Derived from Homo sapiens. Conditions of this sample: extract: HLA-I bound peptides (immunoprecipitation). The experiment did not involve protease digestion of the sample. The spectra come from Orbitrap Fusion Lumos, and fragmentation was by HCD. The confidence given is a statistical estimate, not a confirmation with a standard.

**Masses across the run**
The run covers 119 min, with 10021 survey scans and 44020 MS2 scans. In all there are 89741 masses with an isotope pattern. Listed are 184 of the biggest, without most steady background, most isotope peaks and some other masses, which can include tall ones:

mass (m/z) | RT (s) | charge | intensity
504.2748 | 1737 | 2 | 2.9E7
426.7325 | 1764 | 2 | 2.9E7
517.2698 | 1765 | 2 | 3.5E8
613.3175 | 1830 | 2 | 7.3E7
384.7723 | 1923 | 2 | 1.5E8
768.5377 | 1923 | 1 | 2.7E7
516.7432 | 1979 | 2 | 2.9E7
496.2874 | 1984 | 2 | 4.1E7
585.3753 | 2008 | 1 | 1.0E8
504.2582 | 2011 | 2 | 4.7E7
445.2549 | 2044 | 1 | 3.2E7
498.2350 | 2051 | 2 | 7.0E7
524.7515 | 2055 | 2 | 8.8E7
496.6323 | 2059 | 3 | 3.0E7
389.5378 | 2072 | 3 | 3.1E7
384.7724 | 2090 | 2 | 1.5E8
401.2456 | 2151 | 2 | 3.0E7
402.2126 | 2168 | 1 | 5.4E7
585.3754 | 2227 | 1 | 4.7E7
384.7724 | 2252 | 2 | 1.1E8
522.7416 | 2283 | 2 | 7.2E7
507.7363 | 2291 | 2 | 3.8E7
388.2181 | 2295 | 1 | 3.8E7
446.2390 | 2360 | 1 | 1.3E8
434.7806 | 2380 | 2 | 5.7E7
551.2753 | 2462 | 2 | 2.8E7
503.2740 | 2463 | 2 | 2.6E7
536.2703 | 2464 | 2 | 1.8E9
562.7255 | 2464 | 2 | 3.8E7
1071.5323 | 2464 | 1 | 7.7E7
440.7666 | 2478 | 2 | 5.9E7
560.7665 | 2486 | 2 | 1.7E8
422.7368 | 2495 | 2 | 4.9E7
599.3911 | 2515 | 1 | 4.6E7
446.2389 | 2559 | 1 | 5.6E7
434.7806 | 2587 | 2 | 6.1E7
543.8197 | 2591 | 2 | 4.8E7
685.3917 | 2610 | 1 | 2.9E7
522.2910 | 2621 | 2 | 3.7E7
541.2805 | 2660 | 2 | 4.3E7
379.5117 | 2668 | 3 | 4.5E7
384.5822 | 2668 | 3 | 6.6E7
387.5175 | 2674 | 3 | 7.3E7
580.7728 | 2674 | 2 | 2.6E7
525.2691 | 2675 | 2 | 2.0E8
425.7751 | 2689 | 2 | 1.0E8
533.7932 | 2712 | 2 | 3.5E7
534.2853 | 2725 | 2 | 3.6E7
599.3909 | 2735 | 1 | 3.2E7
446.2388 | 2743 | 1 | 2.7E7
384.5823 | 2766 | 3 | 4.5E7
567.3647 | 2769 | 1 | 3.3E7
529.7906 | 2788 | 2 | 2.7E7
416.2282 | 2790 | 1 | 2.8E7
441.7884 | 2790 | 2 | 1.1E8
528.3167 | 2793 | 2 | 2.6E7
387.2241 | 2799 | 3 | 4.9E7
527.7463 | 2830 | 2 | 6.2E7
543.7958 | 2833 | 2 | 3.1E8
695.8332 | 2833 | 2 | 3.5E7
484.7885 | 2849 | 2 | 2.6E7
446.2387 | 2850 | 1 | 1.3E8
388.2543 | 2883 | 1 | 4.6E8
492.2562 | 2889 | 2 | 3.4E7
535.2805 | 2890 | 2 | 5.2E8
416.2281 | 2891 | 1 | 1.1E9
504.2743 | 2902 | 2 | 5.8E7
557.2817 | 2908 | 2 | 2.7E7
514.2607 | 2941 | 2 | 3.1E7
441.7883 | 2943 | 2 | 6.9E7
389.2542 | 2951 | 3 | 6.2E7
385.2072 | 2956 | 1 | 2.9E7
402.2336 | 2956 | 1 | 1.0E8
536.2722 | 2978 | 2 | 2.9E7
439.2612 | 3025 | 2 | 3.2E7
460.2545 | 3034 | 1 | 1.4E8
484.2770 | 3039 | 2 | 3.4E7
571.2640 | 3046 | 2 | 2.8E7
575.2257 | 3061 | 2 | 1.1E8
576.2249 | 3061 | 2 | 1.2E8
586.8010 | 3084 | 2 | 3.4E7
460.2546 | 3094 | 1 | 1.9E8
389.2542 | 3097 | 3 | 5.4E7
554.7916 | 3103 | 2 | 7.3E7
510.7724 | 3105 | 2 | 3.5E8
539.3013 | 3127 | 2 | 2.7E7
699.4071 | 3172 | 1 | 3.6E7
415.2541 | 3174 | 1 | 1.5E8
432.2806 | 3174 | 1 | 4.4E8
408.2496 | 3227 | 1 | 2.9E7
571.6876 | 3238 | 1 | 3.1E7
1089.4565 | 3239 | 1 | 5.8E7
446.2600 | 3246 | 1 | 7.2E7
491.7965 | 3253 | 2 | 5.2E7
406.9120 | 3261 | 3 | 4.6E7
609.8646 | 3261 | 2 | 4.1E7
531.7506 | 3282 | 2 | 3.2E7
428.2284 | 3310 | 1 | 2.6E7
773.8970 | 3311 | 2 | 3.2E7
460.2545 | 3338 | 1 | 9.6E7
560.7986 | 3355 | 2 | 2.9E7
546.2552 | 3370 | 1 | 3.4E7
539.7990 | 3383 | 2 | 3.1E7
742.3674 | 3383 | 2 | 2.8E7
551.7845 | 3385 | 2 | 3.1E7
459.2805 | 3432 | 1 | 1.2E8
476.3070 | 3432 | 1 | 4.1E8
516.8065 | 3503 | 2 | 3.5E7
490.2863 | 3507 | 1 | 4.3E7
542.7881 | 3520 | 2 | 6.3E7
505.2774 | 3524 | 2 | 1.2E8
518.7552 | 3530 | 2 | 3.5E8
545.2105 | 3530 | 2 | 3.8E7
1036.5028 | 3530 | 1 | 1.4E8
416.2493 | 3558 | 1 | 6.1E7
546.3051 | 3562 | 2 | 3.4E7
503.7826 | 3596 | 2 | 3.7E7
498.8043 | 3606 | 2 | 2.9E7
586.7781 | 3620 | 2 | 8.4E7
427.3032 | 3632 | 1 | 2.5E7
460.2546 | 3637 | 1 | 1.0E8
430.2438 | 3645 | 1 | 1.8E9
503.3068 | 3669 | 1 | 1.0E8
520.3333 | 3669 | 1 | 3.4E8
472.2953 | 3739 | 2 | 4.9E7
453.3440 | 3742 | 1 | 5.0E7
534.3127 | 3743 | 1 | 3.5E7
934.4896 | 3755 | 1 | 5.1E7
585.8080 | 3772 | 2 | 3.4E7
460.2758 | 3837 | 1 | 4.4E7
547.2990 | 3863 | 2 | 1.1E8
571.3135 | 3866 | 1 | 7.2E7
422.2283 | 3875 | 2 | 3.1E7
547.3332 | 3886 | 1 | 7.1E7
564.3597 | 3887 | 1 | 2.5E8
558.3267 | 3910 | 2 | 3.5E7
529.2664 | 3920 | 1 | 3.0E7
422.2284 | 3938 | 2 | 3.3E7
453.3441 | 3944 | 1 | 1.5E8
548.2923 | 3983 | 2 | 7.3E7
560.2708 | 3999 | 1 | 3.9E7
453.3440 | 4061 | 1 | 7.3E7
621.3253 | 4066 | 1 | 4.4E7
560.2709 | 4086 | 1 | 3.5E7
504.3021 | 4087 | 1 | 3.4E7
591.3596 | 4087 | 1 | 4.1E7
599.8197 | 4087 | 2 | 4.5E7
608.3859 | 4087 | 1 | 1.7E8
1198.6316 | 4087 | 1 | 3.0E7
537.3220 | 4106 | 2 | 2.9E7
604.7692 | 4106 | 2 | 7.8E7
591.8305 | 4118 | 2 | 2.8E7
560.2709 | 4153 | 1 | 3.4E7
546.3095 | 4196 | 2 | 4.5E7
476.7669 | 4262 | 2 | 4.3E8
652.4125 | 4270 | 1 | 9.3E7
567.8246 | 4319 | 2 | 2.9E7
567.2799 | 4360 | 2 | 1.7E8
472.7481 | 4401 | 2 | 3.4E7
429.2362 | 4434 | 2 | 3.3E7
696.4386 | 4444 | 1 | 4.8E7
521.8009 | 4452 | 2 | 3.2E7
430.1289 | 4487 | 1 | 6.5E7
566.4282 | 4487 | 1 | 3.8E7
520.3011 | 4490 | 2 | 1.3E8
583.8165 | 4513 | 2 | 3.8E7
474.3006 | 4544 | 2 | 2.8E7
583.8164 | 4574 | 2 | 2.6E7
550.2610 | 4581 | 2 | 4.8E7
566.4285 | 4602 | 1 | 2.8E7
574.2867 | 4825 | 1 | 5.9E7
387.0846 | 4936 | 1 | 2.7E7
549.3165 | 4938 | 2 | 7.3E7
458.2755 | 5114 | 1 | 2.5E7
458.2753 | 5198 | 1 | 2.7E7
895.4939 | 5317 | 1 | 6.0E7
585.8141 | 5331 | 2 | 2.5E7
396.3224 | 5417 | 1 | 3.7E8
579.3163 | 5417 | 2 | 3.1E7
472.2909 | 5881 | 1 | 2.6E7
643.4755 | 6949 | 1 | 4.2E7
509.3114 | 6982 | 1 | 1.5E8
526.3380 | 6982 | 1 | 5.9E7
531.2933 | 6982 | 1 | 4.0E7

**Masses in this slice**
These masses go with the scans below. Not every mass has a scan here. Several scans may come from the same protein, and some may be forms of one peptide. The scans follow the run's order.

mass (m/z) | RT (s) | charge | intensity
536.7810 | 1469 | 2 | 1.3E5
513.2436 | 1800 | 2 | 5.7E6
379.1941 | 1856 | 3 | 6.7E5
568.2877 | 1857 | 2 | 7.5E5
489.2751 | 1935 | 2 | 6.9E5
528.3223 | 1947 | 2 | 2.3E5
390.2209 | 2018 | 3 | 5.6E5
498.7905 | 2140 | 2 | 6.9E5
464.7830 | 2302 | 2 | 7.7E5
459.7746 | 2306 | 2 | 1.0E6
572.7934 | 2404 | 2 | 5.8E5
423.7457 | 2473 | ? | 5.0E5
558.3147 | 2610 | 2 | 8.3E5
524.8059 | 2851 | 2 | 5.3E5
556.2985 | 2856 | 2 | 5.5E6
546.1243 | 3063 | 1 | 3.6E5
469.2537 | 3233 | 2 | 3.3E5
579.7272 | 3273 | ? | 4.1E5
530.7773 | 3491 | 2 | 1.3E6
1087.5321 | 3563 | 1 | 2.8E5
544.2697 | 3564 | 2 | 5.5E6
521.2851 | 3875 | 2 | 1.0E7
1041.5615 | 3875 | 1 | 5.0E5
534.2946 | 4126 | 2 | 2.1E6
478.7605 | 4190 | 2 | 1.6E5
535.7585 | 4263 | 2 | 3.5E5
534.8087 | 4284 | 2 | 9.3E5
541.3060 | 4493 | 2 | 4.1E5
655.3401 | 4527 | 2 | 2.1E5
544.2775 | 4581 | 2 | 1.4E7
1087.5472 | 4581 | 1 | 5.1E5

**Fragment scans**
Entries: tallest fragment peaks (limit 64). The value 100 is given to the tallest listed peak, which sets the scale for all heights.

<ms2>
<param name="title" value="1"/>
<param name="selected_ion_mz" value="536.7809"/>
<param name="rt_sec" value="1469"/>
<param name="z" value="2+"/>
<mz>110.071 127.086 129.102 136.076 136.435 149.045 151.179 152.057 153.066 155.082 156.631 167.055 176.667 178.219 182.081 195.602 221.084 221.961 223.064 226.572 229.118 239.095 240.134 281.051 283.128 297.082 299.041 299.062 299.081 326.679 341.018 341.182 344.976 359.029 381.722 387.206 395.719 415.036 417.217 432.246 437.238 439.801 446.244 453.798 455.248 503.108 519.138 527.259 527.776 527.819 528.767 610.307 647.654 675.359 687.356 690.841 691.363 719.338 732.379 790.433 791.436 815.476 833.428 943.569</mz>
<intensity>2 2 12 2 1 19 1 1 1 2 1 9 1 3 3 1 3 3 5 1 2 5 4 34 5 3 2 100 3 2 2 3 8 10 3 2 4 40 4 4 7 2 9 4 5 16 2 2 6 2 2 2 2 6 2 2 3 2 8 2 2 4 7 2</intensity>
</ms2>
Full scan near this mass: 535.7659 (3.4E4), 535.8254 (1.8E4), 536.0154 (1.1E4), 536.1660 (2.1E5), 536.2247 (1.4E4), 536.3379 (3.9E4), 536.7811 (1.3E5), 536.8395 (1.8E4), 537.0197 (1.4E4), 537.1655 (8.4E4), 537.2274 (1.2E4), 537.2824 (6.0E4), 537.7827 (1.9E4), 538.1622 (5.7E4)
What it could be: {"[-17.0265]-QKTGHRVTY": "99%"}
Protein: Ubiquitin carboxyl-terminal hydrolase 47 (USP47, Q96K76)
Interpreted peaks:
  446.244 b8^2
  732.379 y6
  437.238 b8-18^2
  833.428 y7
  675.359 y5
  527.776 parent-18^2
  283.128 y2
  240.134 b2
  417.217 y7^2
  395.719 b7^2
  691.363 b6
  182.081 y1
  341.182 b3
  136.076 immonium Y
  791.436 b7 M+1
  790.433 b7
  387.206 b7-17^2
  110.071 immonium H

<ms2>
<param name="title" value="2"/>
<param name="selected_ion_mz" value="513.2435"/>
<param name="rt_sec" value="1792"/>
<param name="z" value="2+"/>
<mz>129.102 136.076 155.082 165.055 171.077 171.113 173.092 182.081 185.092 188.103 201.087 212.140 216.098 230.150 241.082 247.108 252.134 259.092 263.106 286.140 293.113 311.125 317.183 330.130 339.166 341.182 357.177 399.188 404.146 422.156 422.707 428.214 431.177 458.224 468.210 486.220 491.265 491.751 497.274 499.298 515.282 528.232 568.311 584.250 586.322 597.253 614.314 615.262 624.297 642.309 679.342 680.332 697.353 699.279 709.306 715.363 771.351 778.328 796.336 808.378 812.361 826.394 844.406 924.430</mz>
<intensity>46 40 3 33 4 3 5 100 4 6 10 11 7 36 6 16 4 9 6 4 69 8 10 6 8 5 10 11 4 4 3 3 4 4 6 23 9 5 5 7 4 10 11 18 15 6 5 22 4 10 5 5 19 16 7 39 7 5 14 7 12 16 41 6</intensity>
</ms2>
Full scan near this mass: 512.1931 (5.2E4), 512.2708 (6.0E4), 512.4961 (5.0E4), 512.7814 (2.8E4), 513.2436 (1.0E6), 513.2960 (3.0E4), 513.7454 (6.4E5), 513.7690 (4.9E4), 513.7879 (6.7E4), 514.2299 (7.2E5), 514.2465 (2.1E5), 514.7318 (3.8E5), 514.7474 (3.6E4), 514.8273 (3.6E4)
What it could be: {"TKSPTAEEY": "99%"}
Protein: Adhesion G protein-coupled receptor F5 (ADGRF5, Q8IZF2)
Interpreted peaks:
  182.081 y1
  293.113 y2-18
  844.406 b8
  136.076 immonium Y
  715.363 b7
  230.150 b2
  697.353 b7-18
  826.394 b8-18
  586.322 b6
  796.336 y7
  568.311 b6-18
  212.140 b2-18
  399.188 internal-PTAE
  201.087 internal-AE
  317.183 b3
  528.232 internal-PTAEE
  357.177 internal-SPTA
  259.092 internal-EE
  311.125 y2
  709.306 y6
  241.082 internal-EE-18
  330.130 internal-AEE
  924.430 y8
  778.328 y7-18
  173.092 internal-TA
  497.274 b5-18
  185.092 internal-SP
  286.140 internal-SPT
  422.156 y3-18
  515.282 b5
  431.177 internal-TAEE
  422.707 b8^2
  155.082 internal-TA-18

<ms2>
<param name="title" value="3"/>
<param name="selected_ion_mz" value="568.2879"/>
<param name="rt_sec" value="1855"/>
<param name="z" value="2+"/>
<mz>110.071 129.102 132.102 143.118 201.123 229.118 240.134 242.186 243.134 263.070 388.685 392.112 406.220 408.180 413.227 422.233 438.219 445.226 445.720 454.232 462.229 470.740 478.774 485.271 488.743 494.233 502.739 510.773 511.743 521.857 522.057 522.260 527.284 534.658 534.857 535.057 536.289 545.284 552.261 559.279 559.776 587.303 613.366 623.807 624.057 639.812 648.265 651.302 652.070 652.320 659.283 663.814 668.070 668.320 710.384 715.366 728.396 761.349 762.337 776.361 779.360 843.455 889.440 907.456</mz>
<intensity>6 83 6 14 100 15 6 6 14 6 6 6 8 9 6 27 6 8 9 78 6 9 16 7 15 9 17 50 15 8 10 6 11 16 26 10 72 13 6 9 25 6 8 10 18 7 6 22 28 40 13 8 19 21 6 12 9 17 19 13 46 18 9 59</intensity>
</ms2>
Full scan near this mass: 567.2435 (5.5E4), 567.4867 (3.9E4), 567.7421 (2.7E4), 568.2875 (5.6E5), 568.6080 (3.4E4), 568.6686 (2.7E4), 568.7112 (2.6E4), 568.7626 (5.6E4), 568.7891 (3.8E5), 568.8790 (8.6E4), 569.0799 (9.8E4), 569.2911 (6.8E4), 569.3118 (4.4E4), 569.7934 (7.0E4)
What it could be: {"DIKQKDM[+15.9949]EL": "99%"}
Protein: RNA polymerase II-associated protein 3 (RPAP3, Q9H6T3)
Interpreted peaks:
  201.123 a2
  454.232 y7^2
  536.289 parent-64^2
  907.456 y7
  510.773 y8^2
  779.360 y6
  422.233 y7-64^2
  559.776 parent-17^2
  651.302 y5
  762.337 y6-17
  843.455 y7-64
  761.349 y6-18
  502.739 b8^2
  478.774 y8-64^2
  229.118 b2
  243.134 y2-18
  715.366 y6-64
  889.440 y7-18
  728.396 b6
  445.720 y7-17^2
  408.180 y3
  559.279 parent-18^2
  445.226 y7-18^2
  613.366 b5
  485.271 b4
  392.112 internal-DM[+15.9949]E
  587.303 y5-64
  242.186 internal-IK
  132.102 y1
  710.384 b6-18
  263.070 internal-DM[+15.9949]
  438.219 b7^2

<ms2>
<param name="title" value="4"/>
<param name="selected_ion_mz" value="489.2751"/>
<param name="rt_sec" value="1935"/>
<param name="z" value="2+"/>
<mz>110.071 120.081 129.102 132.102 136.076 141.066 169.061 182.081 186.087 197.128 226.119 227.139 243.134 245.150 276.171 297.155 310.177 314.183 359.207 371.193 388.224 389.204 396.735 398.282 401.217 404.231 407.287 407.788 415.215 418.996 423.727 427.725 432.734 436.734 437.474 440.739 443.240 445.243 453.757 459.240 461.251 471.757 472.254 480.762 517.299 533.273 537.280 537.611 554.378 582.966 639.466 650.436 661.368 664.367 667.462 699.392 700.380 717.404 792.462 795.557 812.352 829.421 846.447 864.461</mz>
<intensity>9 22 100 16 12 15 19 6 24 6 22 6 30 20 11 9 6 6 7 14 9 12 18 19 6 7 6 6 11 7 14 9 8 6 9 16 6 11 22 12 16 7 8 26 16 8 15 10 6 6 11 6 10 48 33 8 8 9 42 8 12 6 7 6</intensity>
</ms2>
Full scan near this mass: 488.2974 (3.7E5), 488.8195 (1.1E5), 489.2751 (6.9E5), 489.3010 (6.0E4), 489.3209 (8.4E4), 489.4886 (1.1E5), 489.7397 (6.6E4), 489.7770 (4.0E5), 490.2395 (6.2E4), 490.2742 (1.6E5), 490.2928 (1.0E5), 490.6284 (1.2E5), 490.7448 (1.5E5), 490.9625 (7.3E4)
What it could be: {"ANKFKQEL": "99%"}
Protein: E3 ubiquitin-protein ligase DTX3L (DTX3L, Q8TDB6)
Interpreted peaks:
  664.367 y5
  792.462 y6
  243.134 y2-18
  480.762 parent-17^2
  186.087 b2
  453.757 y7^2
  120.081 immonium F
  169.061 b2-17
  396.735 y6^2
  461.251 b4
  517.299 y4
  132.102 y1
  423.727 b7^2
  371.193 y3-18
  389.204 y3
  445.243 y7-17^2
  276.171 internal-KF
  415.215 b7-17^2
  297.155 b3-17
  717.404 b6
  388.224 y6-17^2
  700.380 b6-17
  699.392 b6-18
  533.273 internal-FKQE
  359.207 b6^2
  846.447 b7
  404.231 internal-FKQ
  443.240 b4-18
  314.183 b3
  829.421 b7-17

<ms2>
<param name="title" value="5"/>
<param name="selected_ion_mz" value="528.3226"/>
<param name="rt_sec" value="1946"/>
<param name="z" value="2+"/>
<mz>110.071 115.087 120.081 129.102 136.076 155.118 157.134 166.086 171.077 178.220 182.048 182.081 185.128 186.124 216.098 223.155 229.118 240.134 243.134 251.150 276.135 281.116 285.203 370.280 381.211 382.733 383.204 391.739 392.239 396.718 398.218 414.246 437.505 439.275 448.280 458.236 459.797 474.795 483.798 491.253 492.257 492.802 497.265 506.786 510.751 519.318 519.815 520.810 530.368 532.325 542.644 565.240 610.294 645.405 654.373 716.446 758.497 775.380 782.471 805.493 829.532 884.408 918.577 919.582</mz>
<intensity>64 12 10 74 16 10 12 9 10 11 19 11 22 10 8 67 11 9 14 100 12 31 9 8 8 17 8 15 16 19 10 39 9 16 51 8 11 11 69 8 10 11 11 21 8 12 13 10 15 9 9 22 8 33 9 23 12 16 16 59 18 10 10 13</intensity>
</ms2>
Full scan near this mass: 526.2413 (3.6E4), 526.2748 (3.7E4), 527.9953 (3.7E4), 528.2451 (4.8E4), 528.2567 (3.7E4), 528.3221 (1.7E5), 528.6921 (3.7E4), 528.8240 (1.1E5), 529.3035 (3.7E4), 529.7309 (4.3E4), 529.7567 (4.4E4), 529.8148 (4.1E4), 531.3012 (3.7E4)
What it could be: {"HLFQKKLAA": "99%"}
Protein: Guanylate-binding protein 3 (GBP3, Q9H0R5)
Interpreted peaks:
  251.150 b2
  483.798 b8^2
  223.155 a2
  110.071 immonium H
  805.493 y7
  448.280 b7^2
  185.128 internal-LA
  382.733 b6-18^2
  782.471 b6
  439.275 b7-18^2
  530.368 y5
  391.739 b6^2
  519.815 parent-18^2 M+1
  519.318 parent-18^2
  276.135 internal-FQ
  157.134 internal-LA-28
  474.795 b8-18^2
  459.797 y8^2
  398.218 b3
  918.577 y8
  120.081 immonium F
  532.325 internal-FQKK
  654.373 b5
  370.280 internal-KKL

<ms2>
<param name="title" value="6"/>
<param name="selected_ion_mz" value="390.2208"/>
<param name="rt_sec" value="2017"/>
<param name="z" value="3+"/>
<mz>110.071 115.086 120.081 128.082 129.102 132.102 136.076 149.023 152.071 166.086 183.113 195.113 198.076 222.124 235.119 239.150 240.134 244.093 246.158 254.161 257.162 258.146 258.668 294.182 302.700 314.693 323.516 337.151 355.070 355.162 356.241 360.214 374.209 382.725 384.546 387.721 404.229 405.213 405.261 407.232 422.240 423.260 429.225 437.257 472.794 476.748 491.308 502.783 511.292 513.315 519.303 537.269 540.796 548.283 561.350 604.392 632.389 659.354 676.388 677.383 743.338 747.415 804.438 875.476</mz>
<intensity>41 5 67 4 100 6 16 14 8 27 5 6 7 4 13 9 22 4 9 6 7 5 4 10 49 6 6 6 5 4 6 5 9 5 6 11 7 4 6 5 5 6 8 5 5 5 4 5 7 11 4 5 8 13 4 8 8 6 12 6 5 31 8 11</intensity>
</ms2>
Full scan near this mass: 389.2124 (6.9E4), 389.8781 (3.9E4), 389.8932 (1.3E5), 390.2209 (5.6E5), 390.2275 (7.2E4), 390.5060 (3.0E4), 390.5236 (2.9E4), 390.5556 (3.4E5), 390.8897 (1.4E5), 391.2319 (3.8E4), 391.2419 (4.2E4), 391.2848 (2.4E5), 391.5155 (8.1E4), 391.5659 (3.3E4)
What it could be: {"AKRYIDQKF": "99%"}
Protein: Serine/threonine-protein phosphatase 2A 56 kDa regulatory subunit alpha isoform (PPP2R5A, Q15172)
Interpreted peaks:
  120.081 immonium F
  747.415 b6
  166.086 y1
  136.076 immonium Y
  548.283 internal-RYID
  875.476 b7
  294.182 y2
  374.209 b6^2
  632.389 b5
  604.392 a5
  540.796 y8-17^2
  404.229 y3-18
  356.241 b3
  384.546 parent-17^3
  183.113 b2-17
  476.748 y7-17^2
  537.269 y4
  422.240 y3
  405.213 y3-17
  519.303 b4
  561.350 internal-KRYI
  491.308 a4

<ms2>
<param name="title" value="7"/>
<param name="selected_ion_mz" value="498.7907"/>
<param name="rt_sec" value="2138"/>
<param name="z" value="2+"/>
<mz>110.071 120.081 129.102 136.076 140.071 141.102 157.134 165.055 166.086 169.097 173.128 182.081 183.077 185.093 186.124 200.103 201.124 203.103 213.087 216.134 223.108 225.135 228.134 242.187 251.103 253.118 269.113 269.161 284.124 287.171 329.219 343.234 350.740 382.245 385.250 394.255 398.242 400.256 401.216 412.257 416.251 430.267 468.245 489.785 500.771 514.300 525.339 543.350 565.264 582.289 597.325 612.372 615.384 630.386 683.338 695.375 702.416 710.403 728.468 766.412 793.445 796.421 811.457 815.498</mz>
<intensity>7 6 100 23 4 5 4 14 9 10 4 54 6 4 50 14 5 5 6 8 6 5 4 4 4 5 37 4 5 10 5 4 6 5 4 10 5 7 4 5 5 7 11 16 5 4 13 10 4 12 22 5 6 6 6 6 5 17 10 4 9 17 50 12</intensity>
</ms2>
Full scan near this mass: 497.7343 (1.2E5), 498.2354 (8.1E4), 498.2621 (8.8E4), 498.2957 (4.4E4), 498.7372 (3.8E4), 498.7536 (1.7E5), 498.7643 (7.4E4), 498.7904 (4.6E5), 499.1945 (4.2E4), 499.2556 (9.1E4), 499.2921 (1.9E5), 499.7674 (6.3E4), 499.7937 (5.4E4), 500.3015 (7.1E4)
What it could be: {"GKTIKSISY": "99%"}
Protein: Protein Abitram (ABITRAM, Q9NX38)
Interpreted peaks:
  182.081 y1
  186.124 b2
  811.457 y7
  269.113 y2
  136.076 immonium Y
  597.325 y5
  710.403 y6
  489.785 parent-18^2
  815.498 b8
  728.468 b7
  169.097 b2-17
  287.171 b3
  793.445 y7-18
  216.134 internal-KS
  430.267 internal-TIKS
  400.256 b4
  615.384 b6
  329.219 internal-IKS
  201.124 internal-SI
  382.245 b4-18
  416.251 internal-KSIS
  343.234 internal-KTI
  173.128 internal-SI-28
  242.187 internal-IK
  251.103 y2-18
  269.161 b3-18

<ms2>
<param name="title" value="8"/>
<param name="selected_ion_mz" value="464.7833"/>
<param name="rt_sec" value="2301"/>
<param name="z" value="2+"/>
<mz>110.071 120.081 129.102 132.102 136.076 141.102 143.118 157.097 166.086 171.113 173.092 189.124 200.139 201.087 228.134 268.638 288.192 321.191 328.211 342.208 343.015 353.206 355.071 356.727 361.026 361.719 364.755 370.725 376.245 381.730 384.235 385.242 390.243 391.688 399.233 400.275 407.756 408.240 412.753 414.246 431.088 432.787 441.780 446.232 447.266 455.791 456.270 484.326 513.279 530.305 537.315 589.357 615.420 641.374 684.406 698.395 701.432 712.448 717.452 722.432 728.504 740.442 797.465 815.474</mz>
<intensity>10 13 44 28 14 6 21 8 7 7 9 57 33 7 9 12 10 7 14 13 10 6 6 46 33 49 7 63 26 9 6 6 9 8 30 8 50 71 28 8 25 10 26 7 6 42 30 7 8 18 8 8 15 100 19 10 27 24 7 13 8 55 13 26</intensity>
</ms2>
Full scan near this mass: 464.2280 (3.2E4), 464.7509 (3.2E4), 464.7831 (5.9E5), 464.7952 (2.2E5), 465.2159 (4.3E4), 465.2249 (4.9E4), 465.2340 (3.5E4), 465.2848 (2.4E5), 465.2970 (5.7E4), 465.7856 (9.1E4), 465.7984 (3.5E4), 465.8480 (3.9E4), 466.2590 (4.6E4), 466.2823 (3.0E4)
What it could be: {"NIREKVGL": "98%"}
Protein: D-aspartate oxidase (DDO, Q99489)
Interpreted peaks:
  641.374 b5
  370.725 b6^2
  189.124 y2
  740.442 b6
  361.719 b6-18^2
  129.102 internal-VG-28
  200.139 a2
  456.270 parent-17^2
  399.233 b7^2
  132.102 y1
  701.432 y6
  712.448 a6
  684.406 y6-17
  797.465 b7
  722.432 b6-18
  288.192 y3
  228.134 b2
  414.246 internal-REK
  513.279 b4
  157.097 internal-VG
  321.191 b5^2
  171.113 y2-18
  384.235 b3

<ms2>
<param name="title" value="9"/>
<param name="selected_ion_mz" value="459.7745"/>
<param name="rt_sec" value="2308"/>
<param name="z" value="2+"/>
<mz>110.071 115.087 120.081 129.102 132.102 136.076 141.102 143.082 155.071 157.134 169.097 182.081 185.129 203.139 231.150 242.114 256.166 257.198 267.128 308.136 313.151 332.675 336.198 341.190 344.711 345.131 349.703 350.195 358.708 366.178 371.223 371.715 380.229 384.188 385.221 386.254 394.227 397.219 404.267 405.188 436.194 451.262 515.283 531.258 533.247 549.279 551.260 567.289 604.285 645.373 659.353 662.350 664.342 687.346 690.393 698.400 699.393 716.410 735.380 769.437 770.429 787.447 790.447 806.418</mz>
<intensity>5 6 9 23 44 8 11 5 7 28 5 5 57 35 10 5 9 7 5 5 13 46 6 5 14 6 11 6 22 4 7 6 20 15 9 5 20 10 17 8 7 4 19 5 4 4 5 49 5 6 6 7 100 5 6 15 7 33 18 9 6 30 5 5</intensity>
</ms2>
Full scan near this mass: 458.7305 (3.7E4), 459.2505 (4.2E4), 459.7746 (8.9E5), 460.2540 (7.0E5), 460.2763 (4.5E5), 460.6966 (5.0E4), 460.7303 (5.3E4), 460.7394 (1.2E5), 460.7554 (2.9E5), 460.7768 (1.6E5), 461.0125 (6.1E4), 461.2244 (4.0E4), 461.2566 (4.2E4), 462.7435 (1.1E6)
What it could be: {"KKFPGSAAL": "99%"}
Protein: Death-inducer obliterator 1 (DIDO1, Q9BTC0)
Interpreted peaks:
  185.129 y2-18
  132.102 y1
  203.139 y2
  716.410 b7
  787.447 b8
  358.708 b7^2
  394.227 b8^2
  515.283 y6
  404.267 b3
  698.400 b7-18
  384.188 internal-PGSAA
  313.151 internal-PGSA
  349.703 b7-18^2
  256.166 y3-18
  769.437 b8-18
  120.081 immonium F
  385.221 b8-18^2
  257.198 b2
  662.350 y7
  645.373 b6
  350.195 b7-17^2
  386.254 b3-18
  242.114 internal-PGS
  790.447 y8
  451.262 parent-17^2

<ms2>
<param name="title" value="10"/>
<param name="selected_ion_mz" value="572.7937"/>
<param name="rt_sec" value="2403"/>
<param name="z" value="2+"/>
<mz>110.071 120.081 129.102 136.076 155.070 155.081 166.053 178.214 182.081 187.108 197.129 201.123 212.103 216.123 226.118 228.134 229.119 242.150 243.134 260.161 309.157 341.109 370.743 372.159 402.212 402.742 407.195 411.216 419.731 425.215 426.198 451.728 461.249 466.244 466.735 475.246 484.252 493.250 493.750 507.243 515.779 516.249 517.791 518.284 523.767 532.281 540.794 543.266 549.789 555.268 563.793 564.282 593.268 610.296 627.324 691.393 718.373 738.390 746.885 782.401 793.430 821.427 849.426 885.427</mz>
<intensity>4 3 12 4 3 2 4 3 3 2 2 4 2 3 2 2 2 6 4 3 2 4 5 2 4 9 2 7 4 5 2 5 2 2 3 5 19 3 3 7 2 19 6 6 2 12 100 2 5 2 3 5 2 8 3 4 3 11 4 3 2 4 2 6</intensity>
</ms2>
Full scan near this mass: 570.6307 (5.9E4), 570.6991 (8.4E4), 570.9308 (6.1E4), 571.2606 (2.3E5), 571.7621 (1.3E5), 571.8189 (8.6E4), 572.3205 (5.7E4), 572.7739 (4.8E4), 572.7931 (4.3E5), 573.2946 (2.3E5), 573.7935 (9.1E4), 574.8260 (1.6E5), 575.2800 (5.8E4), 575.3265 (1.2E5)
What it could be: {"[-17.0265]-QNDLRKM[+15.9949]QL": "99%"}
Protein: Splicing factor 1 (SF1, Q15637)
Interpreted peaks:
  540.794 parent-64^2
  738.390 b6
  402.742 y6^2
  610.296 b5
  507.243 b8^2
  242.150 y2-18
  885.427 b7
  370.743 y6-64^2
  564.282 parent-17^2
  821.427 b7-64
  691.393 y5
  243.134 y2-17
  341.109 b3
  260.161 y2
  563.793 parent-18^2
  593.268 b5-17
  407.195 y3

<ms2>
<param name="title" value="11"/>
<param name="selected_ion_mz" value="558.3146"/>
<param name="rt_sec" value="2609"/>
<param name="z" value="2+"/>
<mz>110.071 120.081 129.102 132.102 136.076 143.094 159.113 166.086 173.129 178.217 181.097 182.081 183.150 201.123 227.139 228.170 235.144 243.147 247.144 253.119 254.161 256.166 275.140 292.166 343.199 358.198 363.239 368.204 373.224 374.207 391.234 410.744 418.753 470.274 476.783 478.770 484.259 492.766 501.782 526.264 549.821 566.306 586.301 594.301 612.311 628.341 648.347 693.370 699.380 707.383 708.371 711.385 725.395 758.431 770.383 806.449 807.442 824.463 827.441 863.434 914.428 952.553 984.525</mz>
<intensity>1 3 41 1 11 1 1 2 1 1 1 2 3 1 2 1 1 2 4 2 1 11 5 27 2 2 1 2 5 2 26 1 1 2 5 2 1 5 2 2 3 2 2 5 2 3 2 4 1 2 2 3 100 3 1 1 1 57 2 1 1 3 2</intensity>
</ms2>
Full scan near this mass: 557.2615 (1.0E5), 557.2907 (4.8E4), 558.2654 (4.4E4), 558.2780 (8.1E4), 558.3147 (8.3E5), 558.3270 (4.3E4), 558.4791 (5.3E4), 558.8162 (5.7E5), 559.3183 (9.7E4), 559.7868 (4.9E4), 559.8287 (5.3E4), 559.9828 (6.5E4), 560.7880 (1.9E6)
What it could be: {"YKVPRNPEL": "99%"}
Protein: SWI/SNF-related matrix-associated actin-dependent regulator of chromatin subfamily A member 5 (SMARCA5, O60264)
Interpreted peaks:
  725.395 y6
  824.463 y7
  292.166 b2
  391.234 b3
  136.076 immonium Y
  594.301 internal-PRNPE
  476.783 y8^2
  373.224 b3-18
  492.766 b8^2
  275.140 b2-17
  952.553 y8
  758.431 b6
  628.341 y5
  708.371 y6-17
  984.525 b8
  470.274 b4-18
  368.204 internal-PRN
  358.198 y3
  707.383 y6-18
  374.207 b3-17
  132.102 y1
  807.442 y7-17
  806.449 y7-18
  484.259 b8-17^2
  228.170 internal-KV
  363.239 a3
  254.161 internal-PR

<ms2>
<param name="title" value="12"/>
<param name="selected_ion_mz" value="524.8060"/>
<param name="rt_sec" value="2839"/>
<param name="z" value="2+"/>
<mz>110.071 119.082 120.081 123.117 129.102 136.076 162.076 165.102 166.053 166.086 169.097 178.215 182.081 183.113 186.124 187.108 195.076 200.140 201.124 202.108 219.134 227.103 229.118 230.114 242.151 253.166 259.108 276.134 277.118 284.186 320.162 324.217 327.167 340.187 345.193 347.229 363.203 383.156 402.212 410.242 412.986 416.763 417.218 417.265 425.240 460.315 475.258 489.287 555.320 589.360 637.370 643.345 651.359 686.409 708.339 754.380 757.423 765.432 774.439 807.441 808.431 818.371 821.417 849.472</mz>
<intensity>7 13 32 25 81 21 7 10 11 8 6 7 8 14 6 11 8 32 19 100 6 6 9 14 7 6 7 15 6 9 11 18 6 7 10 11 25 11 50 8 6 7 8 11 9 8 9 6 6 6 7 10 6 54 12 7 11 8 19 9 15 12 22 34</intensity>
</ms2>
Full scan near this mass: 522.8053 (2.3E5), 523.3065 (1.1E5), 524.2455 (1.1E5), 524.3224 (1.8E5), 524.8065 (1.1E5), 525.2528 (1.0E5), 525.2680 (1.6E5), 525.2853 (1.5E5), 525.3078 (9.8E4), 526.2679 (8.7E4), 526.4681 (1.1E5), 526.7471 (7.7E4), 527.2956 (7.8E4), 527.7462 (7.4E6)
What it could be: {"AKYPEIKSL": "99%"}
Protein: Sphingolipid delta(4)-desaturase DES1 (DEGS1, O15121)
Interpreted peaks:
  686.409 y6
  849.472 y7
  200.140 b2
  363.203 b3
  136.076 immonium Y
  201.124 y2-18
  183.113 b2-17
  347.229 y3
  345.193 b3-18
  425.240 y7^2
  460.315 y4
  340.187 internal-PEI
  219.134 y2
  489.287 y8^2
  589.360 y5

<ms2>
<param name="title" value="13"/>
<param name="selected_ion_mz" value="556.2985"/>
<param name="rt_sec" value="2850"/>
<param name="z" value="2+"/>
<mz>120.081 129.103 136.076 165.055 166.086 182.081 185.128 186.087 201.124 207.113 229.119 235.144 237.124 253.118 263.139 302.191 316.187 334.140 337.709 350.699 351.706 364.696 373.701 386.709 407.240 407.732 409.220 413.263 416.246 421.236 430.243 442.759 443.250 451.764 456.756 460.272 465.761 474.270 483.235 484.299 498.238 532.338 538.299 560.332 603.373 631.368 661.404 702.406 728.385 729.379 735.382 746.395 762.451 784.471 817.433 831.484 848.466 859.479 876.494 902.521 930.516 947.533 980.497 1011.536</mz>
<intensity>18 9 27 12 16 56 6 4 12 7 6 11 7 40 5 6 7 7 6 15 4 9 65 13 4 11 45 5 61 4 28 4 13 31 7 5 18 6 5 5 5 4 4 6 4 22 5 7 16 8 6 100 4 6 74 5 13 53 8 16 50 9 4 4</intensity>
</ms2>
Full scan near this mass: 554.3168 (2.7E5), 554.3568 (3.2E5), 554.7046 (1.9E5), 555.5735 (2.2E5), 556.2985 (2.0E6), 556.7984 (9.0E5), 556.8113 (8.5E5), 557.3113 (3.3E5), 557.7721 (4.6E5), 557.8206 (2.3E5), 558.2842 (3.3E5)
What it could be: {"RKQFADIAY": "99%"}
Protein: Phenylalanine-4-hydroxylase (PAH, P00439)
Interpreted peaks:
  746.395 b6
  373.701 b6^2
  182.081 y1
  859.479 b7
  930.516 b8
  253.118 y2
  430.243 b7^2
  136.076 immonium Y
  631.368 b5
  465.761 b8^2
  120.081 immonium F
  902.521 a8
  728.385 b6-18
  201.124 internal-DI-28
  364.696 b6-18^2
  456.756 b8-18^2
  316.187 b5^2
  334.140 internal-FAD
  229.119 internal-DI
  560.332 b4
  185.128 internal-IA
  413.263 b3
  831.484 a7
  603.373 a5
  421.236 b7-18^2
  532.338 a4
Probable second peptide in the scan: KKYQLTNAF, 2+, precursor 556.81. Ions: y1 166.086, y2 237.124, b5 661.404, b6 762.451, b7 876.494, b8 947.533

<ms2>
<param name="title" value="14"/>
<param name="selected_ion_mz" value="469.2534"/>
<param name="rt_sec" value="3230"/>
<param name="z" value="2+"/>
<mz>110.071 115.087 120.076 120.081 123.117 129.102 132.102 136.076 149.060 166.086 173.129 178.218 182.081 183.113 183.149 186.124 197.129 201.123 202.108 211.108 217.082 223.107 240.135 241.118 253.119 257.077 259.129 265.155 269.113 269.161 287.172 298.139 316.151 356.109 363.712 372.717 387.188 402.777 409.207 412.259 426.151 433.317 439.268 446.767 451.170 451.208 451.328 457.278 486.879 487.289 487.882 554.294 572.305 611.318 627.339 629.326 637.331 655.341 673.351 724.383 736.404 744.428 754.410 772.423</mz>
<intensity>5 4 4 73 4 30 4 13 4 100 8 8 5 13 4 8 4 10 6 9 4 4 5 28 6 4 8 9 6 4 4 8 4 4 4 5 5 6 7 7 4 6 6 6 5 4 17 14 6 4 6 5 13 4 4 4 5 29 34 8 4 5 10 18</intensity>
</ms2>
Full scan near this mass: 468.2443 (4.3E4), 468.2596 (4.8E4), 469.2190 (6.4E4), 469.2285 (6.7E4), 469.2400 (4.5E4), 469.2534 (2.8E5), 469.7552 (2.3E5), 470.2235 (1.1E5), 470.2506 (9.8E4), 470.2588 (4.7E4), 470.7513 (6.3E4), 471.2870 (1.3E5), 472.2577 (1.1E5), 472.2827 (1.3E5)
What it could be: {"GKTAVDTVF": "99%"}
Protein: Kelch-like protein 9 (KLHL9, Q9P2J3) (or a close relative)
Interpreted peaks:
  166.086 y1
  120.081 immonium F
  673.351 b7
  655.341 b7-18
  772.423 b8
  457.278 b5
  572.305 b6
  183.113 internal-TV-18
  754.410 b8-18
  201.123 internal-TV
  265.155 y2
  298.139 internal-VDT-18
  186.124 b2
  173.129 internal-TV-28
  439.268 b5-18
  554.294 b6-18
  387.188 internal-TAVD
  744.428 a8
  287.172 b3
  316.151 internal-VDT
  217.082 internal-DT
  269.161 b3-18

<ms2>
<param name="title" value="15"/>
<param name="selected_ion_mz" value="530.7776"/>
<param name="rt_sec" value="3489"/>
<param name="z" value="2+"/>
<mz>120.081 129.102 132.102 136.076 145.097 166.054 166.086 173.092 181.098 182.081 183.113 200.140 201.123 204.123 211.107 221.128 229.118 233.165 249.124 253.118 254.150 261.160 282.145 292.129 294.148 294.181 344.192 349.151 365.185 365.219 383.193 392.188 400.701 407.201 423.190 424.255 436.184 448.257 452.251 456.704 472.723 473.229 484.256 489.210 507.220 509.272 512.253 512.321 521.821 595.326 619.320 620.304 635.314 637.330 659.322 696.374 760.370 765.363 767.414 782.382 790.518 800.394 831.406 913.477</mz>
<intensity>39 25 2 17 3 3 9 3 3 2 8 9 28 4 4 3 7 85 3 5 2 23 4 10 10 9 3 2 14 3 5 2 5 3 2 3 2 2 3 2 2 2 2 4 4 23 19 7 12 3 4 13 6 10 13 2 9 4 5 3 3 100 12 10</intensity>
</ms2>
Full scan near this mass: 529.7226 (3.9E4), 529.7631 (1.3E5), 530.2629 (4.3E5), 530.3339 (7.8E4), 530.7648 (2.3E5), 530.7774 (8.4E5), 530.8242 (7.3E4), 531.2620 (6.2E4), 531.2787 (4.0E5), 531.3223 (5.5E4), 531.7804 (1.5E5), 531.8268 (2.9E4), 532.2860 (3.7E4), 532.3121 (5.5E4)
What it could be: {"FIYQGSAKF": "99%"}
Protein: Protein-glutamine gamma-glutamyltransferase 2 (TGM2, P21980)
Interpreted peaks:
  800.394 y7
  233.165 a2
  120.081 immonium F
  509.272 y5
  261.160 b2
  136.076 immonium Y
  620.304 y6-17
  637.330 y6
  913.477 y8
  292.129 internal-YQ
  294.181 y2
  200.140 internal-AK
  166.086 y1
  400.701 y7^2
  619.320 y6-18
  452.251 y4
  344.192 internal-GSAK
  782.382 y7-18
  365.219 y3
  349.151 internal-YQG
  436.184 internal-YQGS
  392.188 y7-17^2

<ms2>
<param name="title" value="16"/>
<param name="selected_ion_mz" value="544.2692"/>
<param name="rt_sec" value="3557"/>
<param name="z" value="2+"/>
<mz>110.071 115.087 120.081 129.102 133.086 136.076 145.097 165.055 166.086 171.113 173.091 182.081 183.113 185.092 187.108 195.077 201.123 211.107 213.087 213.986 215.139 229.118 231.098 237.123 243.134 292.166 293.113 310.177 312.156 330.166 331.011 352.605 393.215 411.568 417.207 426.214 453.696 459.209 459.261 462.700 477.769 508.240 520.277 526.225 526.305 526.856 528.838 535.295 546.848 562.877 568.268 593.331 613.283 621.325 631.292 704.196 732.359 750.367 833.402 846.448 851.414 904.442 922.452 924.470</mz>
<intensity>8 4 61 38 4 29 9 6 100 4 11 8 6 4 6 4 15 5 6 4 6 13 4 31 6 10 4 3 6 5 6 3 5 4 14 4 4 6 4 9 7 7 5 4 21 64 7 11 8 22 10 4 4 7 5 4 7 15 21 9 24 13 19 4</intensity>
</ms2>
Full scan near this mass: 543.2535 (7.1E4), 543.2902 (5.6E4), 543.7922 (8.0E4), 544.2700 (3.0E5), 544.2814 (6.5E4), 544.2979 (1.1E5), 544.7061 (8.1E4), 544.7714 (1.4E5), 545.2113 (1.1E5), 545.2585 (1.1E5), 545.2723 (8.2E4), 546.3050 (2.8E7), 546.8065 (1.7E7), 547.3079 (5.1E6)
What it could be: {"YKTDLETAF": "99%"}
Protein: Adhesion G protein-coupled receptor F5 (ADGRF5, Q8IZF2)
Interpreted peaks:
  166.086 y1
  120.081 immonium F
  237.123 y2
  136.076 immonium Y
  851.414 b7
  833.402 b7-18
  922.452 b8
  750.367 b6
  201.123 internal-DL-28
  417.207 b7-18^2
  904.442 b8-18
  229.118 internal-DL
  173.091 internal-TA
  292.166 b2
  145.097 internal-TA-28
  621.325 b5
  508.240 b4
  732.359 b6-18
  312.156 internal-TDL-18
  213.087 internal-ET-18
  215.139 internal-LE-28
  243.134 internal-LE
  459.209 internal-TDLE
  393.215 b3
  330.166 internal-TDL
  593.331 a5
  426.214 b7^2
  924.470 y8
  231.098 internal-ET

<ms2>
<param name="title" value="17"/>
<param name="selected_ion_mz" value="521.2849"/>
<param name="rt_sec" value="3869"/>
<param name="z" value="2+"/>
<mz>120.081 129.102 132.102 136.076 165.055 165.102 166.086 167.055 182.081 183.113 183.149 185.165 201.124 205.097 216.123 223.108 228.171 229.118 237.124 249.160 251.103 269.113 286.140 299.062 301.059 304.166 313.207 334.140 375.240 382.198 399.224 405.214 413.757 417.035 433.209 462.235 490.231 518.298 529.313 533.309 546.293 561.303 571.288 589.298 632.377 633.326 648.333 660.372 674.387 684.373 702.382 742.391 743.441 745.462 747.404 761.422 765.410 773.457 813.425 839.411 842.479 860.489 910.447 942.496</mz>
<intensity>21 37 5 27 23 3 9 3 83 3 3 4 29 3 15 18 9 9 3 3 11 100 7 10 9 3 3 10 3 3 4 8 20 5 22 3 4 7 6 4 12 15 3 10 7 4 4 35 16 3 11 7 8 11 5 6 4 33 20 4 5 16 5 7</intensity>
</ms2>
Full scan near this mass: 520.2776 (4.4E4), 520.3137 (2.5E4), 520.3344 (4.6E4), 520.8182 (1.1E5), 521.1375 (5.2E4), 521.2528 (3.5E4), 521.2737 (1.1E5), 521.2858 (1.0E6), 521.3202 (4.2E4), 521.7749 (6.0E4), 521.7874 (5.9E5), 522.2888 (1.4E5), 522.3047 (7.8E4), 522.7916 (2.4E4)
What it could be: {"VKFGEVISY": "99%"}
Protein: Methylated-DNA--protein-cysteine methyltransferase (MGMT, P16455)
Interpreted peaks:
  269.113 y2
  182.081 y1
  660.372 b6
  773.457 b7
  201.124 internal-IS
  136.076 immonium Y
  433.209 internal-FGEV
  120.081 immonium F
  860.489 b8
  561.303 b5
  251.103 y2-18
  745.462 a7
  334.140 internal-FGE
  228.171 b2
  229.118 internal-EV
  286.140 internal-GEV
  942.496 y8
  632.377 a6
  842.479 b8-18
  399.224 internal-GEVI
  533.309 a5
  382.198 y3
  375.240 b3
  462.235 internal-KFGE
  205.097 internal-FG
  183.113 internal-IS-18

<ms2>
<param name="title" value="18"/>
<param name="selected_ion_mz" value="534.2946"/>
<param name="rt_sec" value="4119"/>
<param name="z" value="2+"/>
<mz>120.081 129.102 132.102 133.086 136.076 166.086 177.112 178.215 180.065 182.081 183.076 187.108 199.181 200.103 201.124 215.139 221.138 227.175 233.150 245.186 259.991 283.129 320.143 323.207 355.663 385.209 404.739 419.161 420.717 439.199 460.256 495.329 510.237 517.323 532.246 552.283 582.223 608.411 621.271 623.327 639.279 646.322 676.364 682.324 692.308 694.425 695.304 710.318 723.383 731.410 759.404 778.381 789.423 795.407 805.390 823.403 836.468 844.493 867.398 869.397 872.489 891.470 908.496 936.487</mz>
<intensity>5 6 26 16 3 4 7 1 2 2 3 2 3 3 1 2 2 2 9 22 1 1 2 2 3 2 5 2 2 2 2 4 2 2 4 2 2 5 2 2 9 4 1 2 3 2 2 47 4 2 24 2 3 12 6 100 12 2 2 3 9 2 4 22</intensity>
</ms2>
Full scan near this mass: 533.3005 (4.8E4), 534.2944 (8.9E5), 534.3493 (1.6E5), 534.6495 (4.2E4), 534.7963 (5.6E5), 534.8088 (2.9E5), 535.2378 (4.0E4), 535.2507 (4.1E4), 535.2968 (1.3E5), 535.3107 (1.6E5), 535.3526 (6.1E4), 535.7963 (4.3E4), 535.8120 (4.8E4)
What it could be: {"KYM[+15.9949]AEALLL": "99%"}
Protein: Mitochondrial import receptor subunit TOM70 (TOMM70, O94826)
Interpreted peaks:
  823.403 b7
  710.318 b6
  132.102 y1
  759.404 b7-64
  936.487 b8
  245.186 y2
  795.407 a7
  872.489 b8-64
  639.279 b5
  805.390 b7-18
  908.496 a8
  646.322 b6-64
  355.663 b6^2
  136.076 immonium Y
  692.308 b6-18
  227.175 y2-18
  419.161 internal-M[+15.9949]AEA
  682.324 a6
  385.209 internal-AEAL
  320.143 b5^2
  439.199 b3
  621.271 b5-18
  510.237 b4

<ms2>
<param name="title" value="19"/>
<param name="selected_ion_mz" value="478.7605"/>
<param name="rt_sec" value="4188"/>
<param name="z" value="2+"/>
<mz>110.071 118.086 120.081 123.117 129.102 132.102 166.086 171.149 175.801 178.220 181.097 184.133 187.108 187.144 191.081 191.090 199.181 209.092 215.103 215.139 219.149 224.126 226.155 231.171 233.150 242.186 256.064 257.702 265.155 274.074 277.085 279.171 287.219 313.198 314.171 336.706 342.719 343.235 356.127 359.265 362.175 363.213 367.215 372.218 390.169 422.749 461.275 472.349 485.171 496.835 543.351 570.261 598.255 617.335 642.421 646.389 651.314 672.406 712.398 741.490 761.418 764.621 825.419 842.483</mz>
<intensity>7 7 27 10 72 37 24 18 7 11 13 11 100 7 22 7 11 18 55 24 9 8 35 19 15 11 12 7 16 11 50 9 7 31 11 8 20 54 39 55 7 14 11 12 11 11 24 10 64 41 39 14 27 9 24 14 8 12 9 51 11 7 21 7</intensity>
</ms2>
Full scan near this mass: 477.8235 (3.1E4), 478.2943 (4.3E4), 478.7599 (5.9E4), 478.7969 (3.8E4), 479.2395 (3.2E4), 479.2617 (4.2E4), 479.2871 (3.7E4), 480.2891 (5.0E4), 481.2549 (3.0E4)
What it could be: {"[-17.0265]-QPM[+15.9949]EIKVL": "99%"}
Protein: Ubiquitin-like modifier-activating enzyme 1 (UBA1, P22314)
Interpreted peaks:
  485.171 b4
  359.265 y3
  356.127 b3
  132.102 y1
  598.255 b5
  191.081 b2-18
  825.419 b7
  231.171 y2
  209.092 b2
  570.261 a5
  181.097 a2
  390.169 internal-M[+15.9949]EI
  761.418 b7-64
  472.349 y4
Probable second peptide in the scan: DVVVSLPKV, 2+, precursor 478.30. Ions: y1 118.086, b2 215.103, b3 314.171, y3 343.235, y5 543.351, y6 642.421, y7 741.490

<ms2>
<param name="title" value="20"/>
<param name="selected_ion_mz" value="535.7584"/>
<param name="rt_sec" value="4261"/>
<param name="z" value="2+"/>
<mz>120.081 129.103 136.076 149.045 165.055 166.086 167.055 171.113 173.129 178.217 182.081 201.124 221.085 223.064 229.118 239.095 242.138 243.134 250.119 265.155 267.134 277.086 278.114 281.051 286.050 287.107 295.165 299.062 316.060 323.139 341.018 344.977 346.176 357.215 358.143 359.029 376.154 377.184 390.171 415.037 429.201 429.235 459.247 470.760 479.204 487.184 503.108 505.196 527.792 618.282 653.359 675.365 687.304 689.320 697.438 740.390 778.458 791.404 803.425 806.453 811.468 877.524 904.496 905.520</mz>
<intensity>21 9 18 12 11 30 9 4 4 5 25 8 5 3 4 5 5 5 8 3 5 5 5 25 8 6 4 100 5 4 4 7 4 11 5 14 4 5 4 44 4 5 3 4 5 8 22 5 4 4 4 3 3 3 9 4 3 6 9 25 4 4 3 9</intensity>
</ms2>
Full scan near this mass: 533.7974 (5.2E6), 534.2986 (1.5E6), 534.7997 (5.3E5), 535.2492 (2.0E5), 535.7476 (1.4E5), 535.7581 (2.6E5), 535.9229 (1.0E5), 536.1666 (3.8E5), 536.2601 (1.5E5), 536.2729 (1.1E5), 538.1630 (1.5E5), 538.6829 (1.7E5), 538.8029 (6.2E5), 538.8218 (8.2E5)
What it could be: {"EVM[+15.9949]ELASLY": "90%"}
Protein: Phospholipase B1, membrane-associated (PLB1, Q6P1J6)
Interpreted peaks:
  182.081 y1
  136.076 immonium Y
  487.184 b4-18
  201.124 a2
  358.143 b3-18
  505.196 b4
  618.282 b5
  295.165 y2
  229.118 b2
  376.154 b3
  689.320 b6

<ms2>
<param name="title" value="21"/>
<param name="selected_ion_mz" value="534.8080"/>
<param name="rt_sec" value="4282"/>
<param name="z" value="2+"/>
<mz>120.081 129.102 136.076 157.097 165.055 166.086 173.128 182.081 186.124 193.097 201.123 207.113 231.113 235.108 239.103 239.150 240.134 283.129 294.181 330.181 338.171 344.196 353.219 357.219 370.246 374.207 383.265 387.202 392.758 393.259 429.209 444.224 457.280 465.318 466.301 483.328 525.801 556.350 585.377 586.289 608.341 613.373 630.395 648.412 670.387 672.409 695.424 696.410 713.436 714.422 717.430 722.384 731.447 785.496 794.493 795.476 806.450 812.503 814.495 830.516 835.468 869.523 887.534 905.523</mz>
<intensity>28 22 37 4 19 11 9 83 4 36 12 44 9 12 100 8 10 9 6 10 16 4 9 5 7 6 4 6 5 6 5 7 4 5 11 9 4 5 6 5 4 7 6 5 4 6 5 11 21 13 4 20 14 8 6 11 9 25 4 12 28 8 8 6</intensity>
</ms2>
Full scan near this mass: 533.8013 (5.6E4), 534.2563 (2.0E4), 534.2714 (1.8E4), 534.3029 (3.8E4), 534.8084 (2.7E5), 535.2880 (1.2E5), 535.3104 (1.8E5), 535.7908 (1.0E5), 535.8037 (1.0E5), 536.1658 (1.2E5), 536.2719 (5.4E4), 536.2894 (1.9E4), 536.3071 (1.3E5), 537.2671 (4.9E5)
What it could be: {"QKLIFTVGY": "99%"}
Protein: E3 ubiquitin-protein ligase DTX3L (DTX3L, Q8TDB6)
Interpreted peaks:
  239.103 y2
  182.081 y1
  136.076 immonium Y
  120.081 immonium F
  812.503 b7-18
  129.102 internal-VG-28
  713.436 b6-18
  338.171 y3
  731.447 b6
  714.422 b6-17
  201.123 internal-TV
  830.516 b7
  466.301 b4-17
  240.134 b2-17
  483.328 b4
  173.128 internal-TV-28
  353.219 b3-17
  239.150 b2-18
  887.534 b8
  869.523 b8-18
  613.373 b5-17
  370.246 b3
  630.395 b5
  586.289 y5
  465.318 b4-18
  357.219 b6-18^2
  525.801 parent-18^2
  157.097 internal-VG

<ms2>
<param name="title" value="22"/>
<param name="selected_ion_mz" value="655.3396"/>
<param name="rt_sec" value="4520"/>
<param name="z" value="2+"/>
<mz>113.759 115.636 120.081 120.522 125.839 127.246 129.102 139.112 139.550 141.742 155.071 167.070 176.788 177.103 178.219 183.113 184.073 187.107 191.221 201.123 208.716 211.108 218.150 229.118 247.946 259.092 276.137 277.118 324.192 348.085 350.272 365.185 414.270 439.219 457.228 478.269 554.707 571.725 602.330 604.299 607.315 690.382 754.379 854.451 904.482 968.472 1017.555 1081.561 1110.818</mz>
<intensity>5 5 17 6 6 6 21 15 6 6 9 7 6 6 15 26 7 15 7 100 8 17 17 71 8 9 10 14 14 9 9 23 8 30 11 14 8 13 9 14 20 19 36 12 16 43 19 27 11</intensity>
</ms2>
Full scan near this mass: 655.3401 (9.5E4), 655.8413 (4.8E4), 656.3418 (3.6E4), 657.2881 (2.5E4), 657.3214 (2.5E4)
What it could be: {"EVIDVFEIM[+15.9949]KA": "99%"}
Protein: Mitochondrial ribonuclease P catalytic subunit (PRORP, O15091)
Interpreted peaks:
  201.123 a2
  229.118 b2
  968.472 y8
  754.379 y6
  439.219 b4-18
  1081.561 y9
  365.185 y3
  607.315 y5
  690.382 y6-64
  1017.555 y9-64
  218.150 y2
  120.081 immonium F
  211.108 b2-18
  904.482 y8-64
  324.192 b3-18
  478.269 y4
  277.118 internal-FE
  457.228 b4
  276.137 internal-M[+15.9949]K
  414.270 y4-64

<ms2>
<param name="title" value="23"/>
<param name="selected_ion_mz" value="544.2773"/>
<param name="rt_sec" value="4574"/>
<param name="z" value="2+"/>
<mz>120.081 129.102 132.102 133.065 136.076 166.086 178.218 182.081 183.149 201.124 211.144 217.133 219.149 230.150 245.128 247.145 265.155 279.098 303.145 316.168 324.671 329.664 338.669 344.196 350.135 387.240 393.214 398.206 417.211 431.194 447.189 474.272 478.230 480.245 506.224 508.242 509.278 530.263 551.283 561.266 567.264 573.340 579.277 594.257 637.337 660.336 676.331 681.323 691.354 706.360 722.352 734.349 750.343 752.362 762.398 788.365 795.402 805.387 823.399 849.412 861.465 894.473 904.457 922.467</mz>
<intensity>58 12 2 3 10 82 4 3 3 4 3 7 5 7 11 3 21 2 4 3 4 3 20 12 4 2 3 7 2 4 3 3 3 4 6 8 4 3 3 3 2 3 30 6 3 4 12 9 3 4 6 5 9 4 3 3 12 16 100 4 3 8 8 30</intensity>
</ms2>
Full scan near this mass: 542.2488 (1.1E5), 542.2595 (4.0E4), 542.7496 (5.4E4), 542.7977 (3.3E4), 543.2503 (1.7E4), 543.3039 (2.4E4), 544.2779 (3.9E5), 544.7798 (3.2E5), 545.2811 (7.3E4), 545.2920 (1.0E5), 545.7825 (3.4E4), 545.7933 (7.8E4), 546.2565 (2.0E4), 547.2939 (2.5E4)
What it could be: {"TKYDAPFVF": "99%"}
Protein: Protein-glutamine gamma-glutamyltransferase 2 (TGM2, P21980)
Interpreted peaks:
  823.399 b7
  166.086 y1
  120.081 immonium F
  922.467 b8
  579.277 b5
  265.155 y2
  338.669 b6^2
  805.387 b7-18
  676.331 b6
  795.402 a7
  344.196 internal-PFV
  245.128 internal-PF
  136.076 immonium Y
  904.457 b8-18
  894.473 a8
  508.242 b4
  217.133 internal-PF-28
  230.150 b2
  480.245 a4
  350.135 internal-YDA
  431.194 internal-DAPF
  509.278 y4
  329.664 b6-18^2
  478.230 internal-KYDA
  247.145 y2-18
  561.266 b5-18
  551.283 a5
  393.214 b3
  447.189 internal-YDAP
  316.168 internal-APF
  279.098 internal-YD

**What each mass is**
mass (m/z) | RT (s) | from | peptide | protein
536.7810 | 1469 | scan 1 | [-17.0265]-QKTGHRVTY | USP47
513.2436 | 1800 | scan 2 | TKSPTAEEY | ADGRF5
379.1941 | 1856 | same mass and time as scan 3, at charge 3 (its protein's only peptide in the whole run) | DIKQKDM[+15.9949]EL | RPAP3 (rests on one peptide)
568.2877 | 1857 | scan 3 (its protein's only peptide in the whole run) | DIKQKDM[+15.9949]EL | RPAP3 (rests on one peptide)
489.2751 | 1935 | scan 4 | ANKFKQEL | DTX3L
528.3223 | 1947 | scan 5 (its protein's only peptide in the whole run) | HLFQKKLAA | GBP3 (rests on one peptide)
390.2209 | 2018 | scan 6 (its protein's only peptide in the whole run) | AKRYIDQKF | PPP2R5A (rests on one peptide)
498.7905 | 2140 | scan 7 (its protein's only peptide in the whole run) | GKTIKSISY | ABITRAM (rests on one peptide)
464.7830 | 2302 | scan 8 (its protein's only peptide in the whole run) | NIREKVGL | DDO (rests on one peptide)
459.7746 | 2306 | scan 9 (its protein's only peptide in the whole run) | KKFPGSAAL | DIDO1 (rests on one peptide)
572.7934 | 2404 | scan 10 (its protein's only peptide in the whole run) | [-17.0265]-QNDLRKM[+15.9949]QL | SF1 (rests on one peptide)
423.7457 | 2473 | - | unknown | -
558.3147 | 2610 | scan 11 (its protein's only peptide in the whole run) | YKVPRNPEL | SMARCA5 (rests on one peptide)
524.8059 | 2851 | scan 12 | AKYPEIKSL | DEGS1
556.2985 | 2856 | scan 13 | RKQFADIAY | PAH
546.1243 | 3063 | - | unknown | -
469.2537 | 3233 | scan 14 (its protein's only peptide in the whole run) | GKTAVDTVF | KLHL9 (or a close relative) (rests on one peptide)
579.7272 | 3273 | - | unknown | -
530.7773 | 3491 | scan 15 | FIYQGSAKF | TGM2
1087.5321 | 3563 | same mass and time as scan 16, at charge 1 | YKTDLETAF | ADGRF5
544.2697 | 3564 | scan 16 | YKTDLETAF | ADGRF5
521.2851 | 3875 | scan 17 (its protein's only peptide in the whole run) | VKFGEVISY | MGMT (rests on one peptide)
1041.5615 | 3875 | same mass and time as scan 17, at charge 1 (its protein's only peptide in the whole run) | VKFGEVISY | MGMT (rests on one peptide)
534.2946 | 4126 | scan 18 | KYM[+15.9949]AEALLL | TOMM70
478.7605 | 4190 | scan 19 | [-17.0265]-QPM[+15.9949]EIKVL | UBA1
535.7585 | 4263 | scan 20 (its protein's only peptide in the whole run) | EVM[+15.9949]ELASLY | PLB1 (rests on one peptide)
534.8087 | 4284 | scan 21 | QKLIFTVGY | DTX3L
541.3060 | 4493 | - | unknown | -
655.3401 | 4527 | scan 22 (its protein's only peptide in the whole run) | EVIDVFEIM[+15.9949]KA | PRORP (rests on one peptide)
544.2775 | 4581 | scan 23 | TKYDAPFVF | TGM2
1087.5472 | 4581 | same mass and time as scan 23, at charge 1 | TKYDAPFVF | TGM2

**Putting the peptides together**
- Scans 2 and 16: 2 peptides of Adhesion G protein-coupled receptor F5 (ADGRF5, Q8IZF2). These scans cover residues 55-63 and 197-205 of its 1346 residues.
- Scans 4 and 21: 2 peptides of E3 ubiquitin-protein ligase DTX3L (DTX3L, Q8TDB6). These scans cover residues 318-325 and 683-691 of its 740 residues.
- Scans 15 and 23: 2 peptides of Protein-glutamine gamma-glutamyltransferase 2 (TGM2, P21980). These scans cover residues 166-174 and 386-394 of its 687 residues.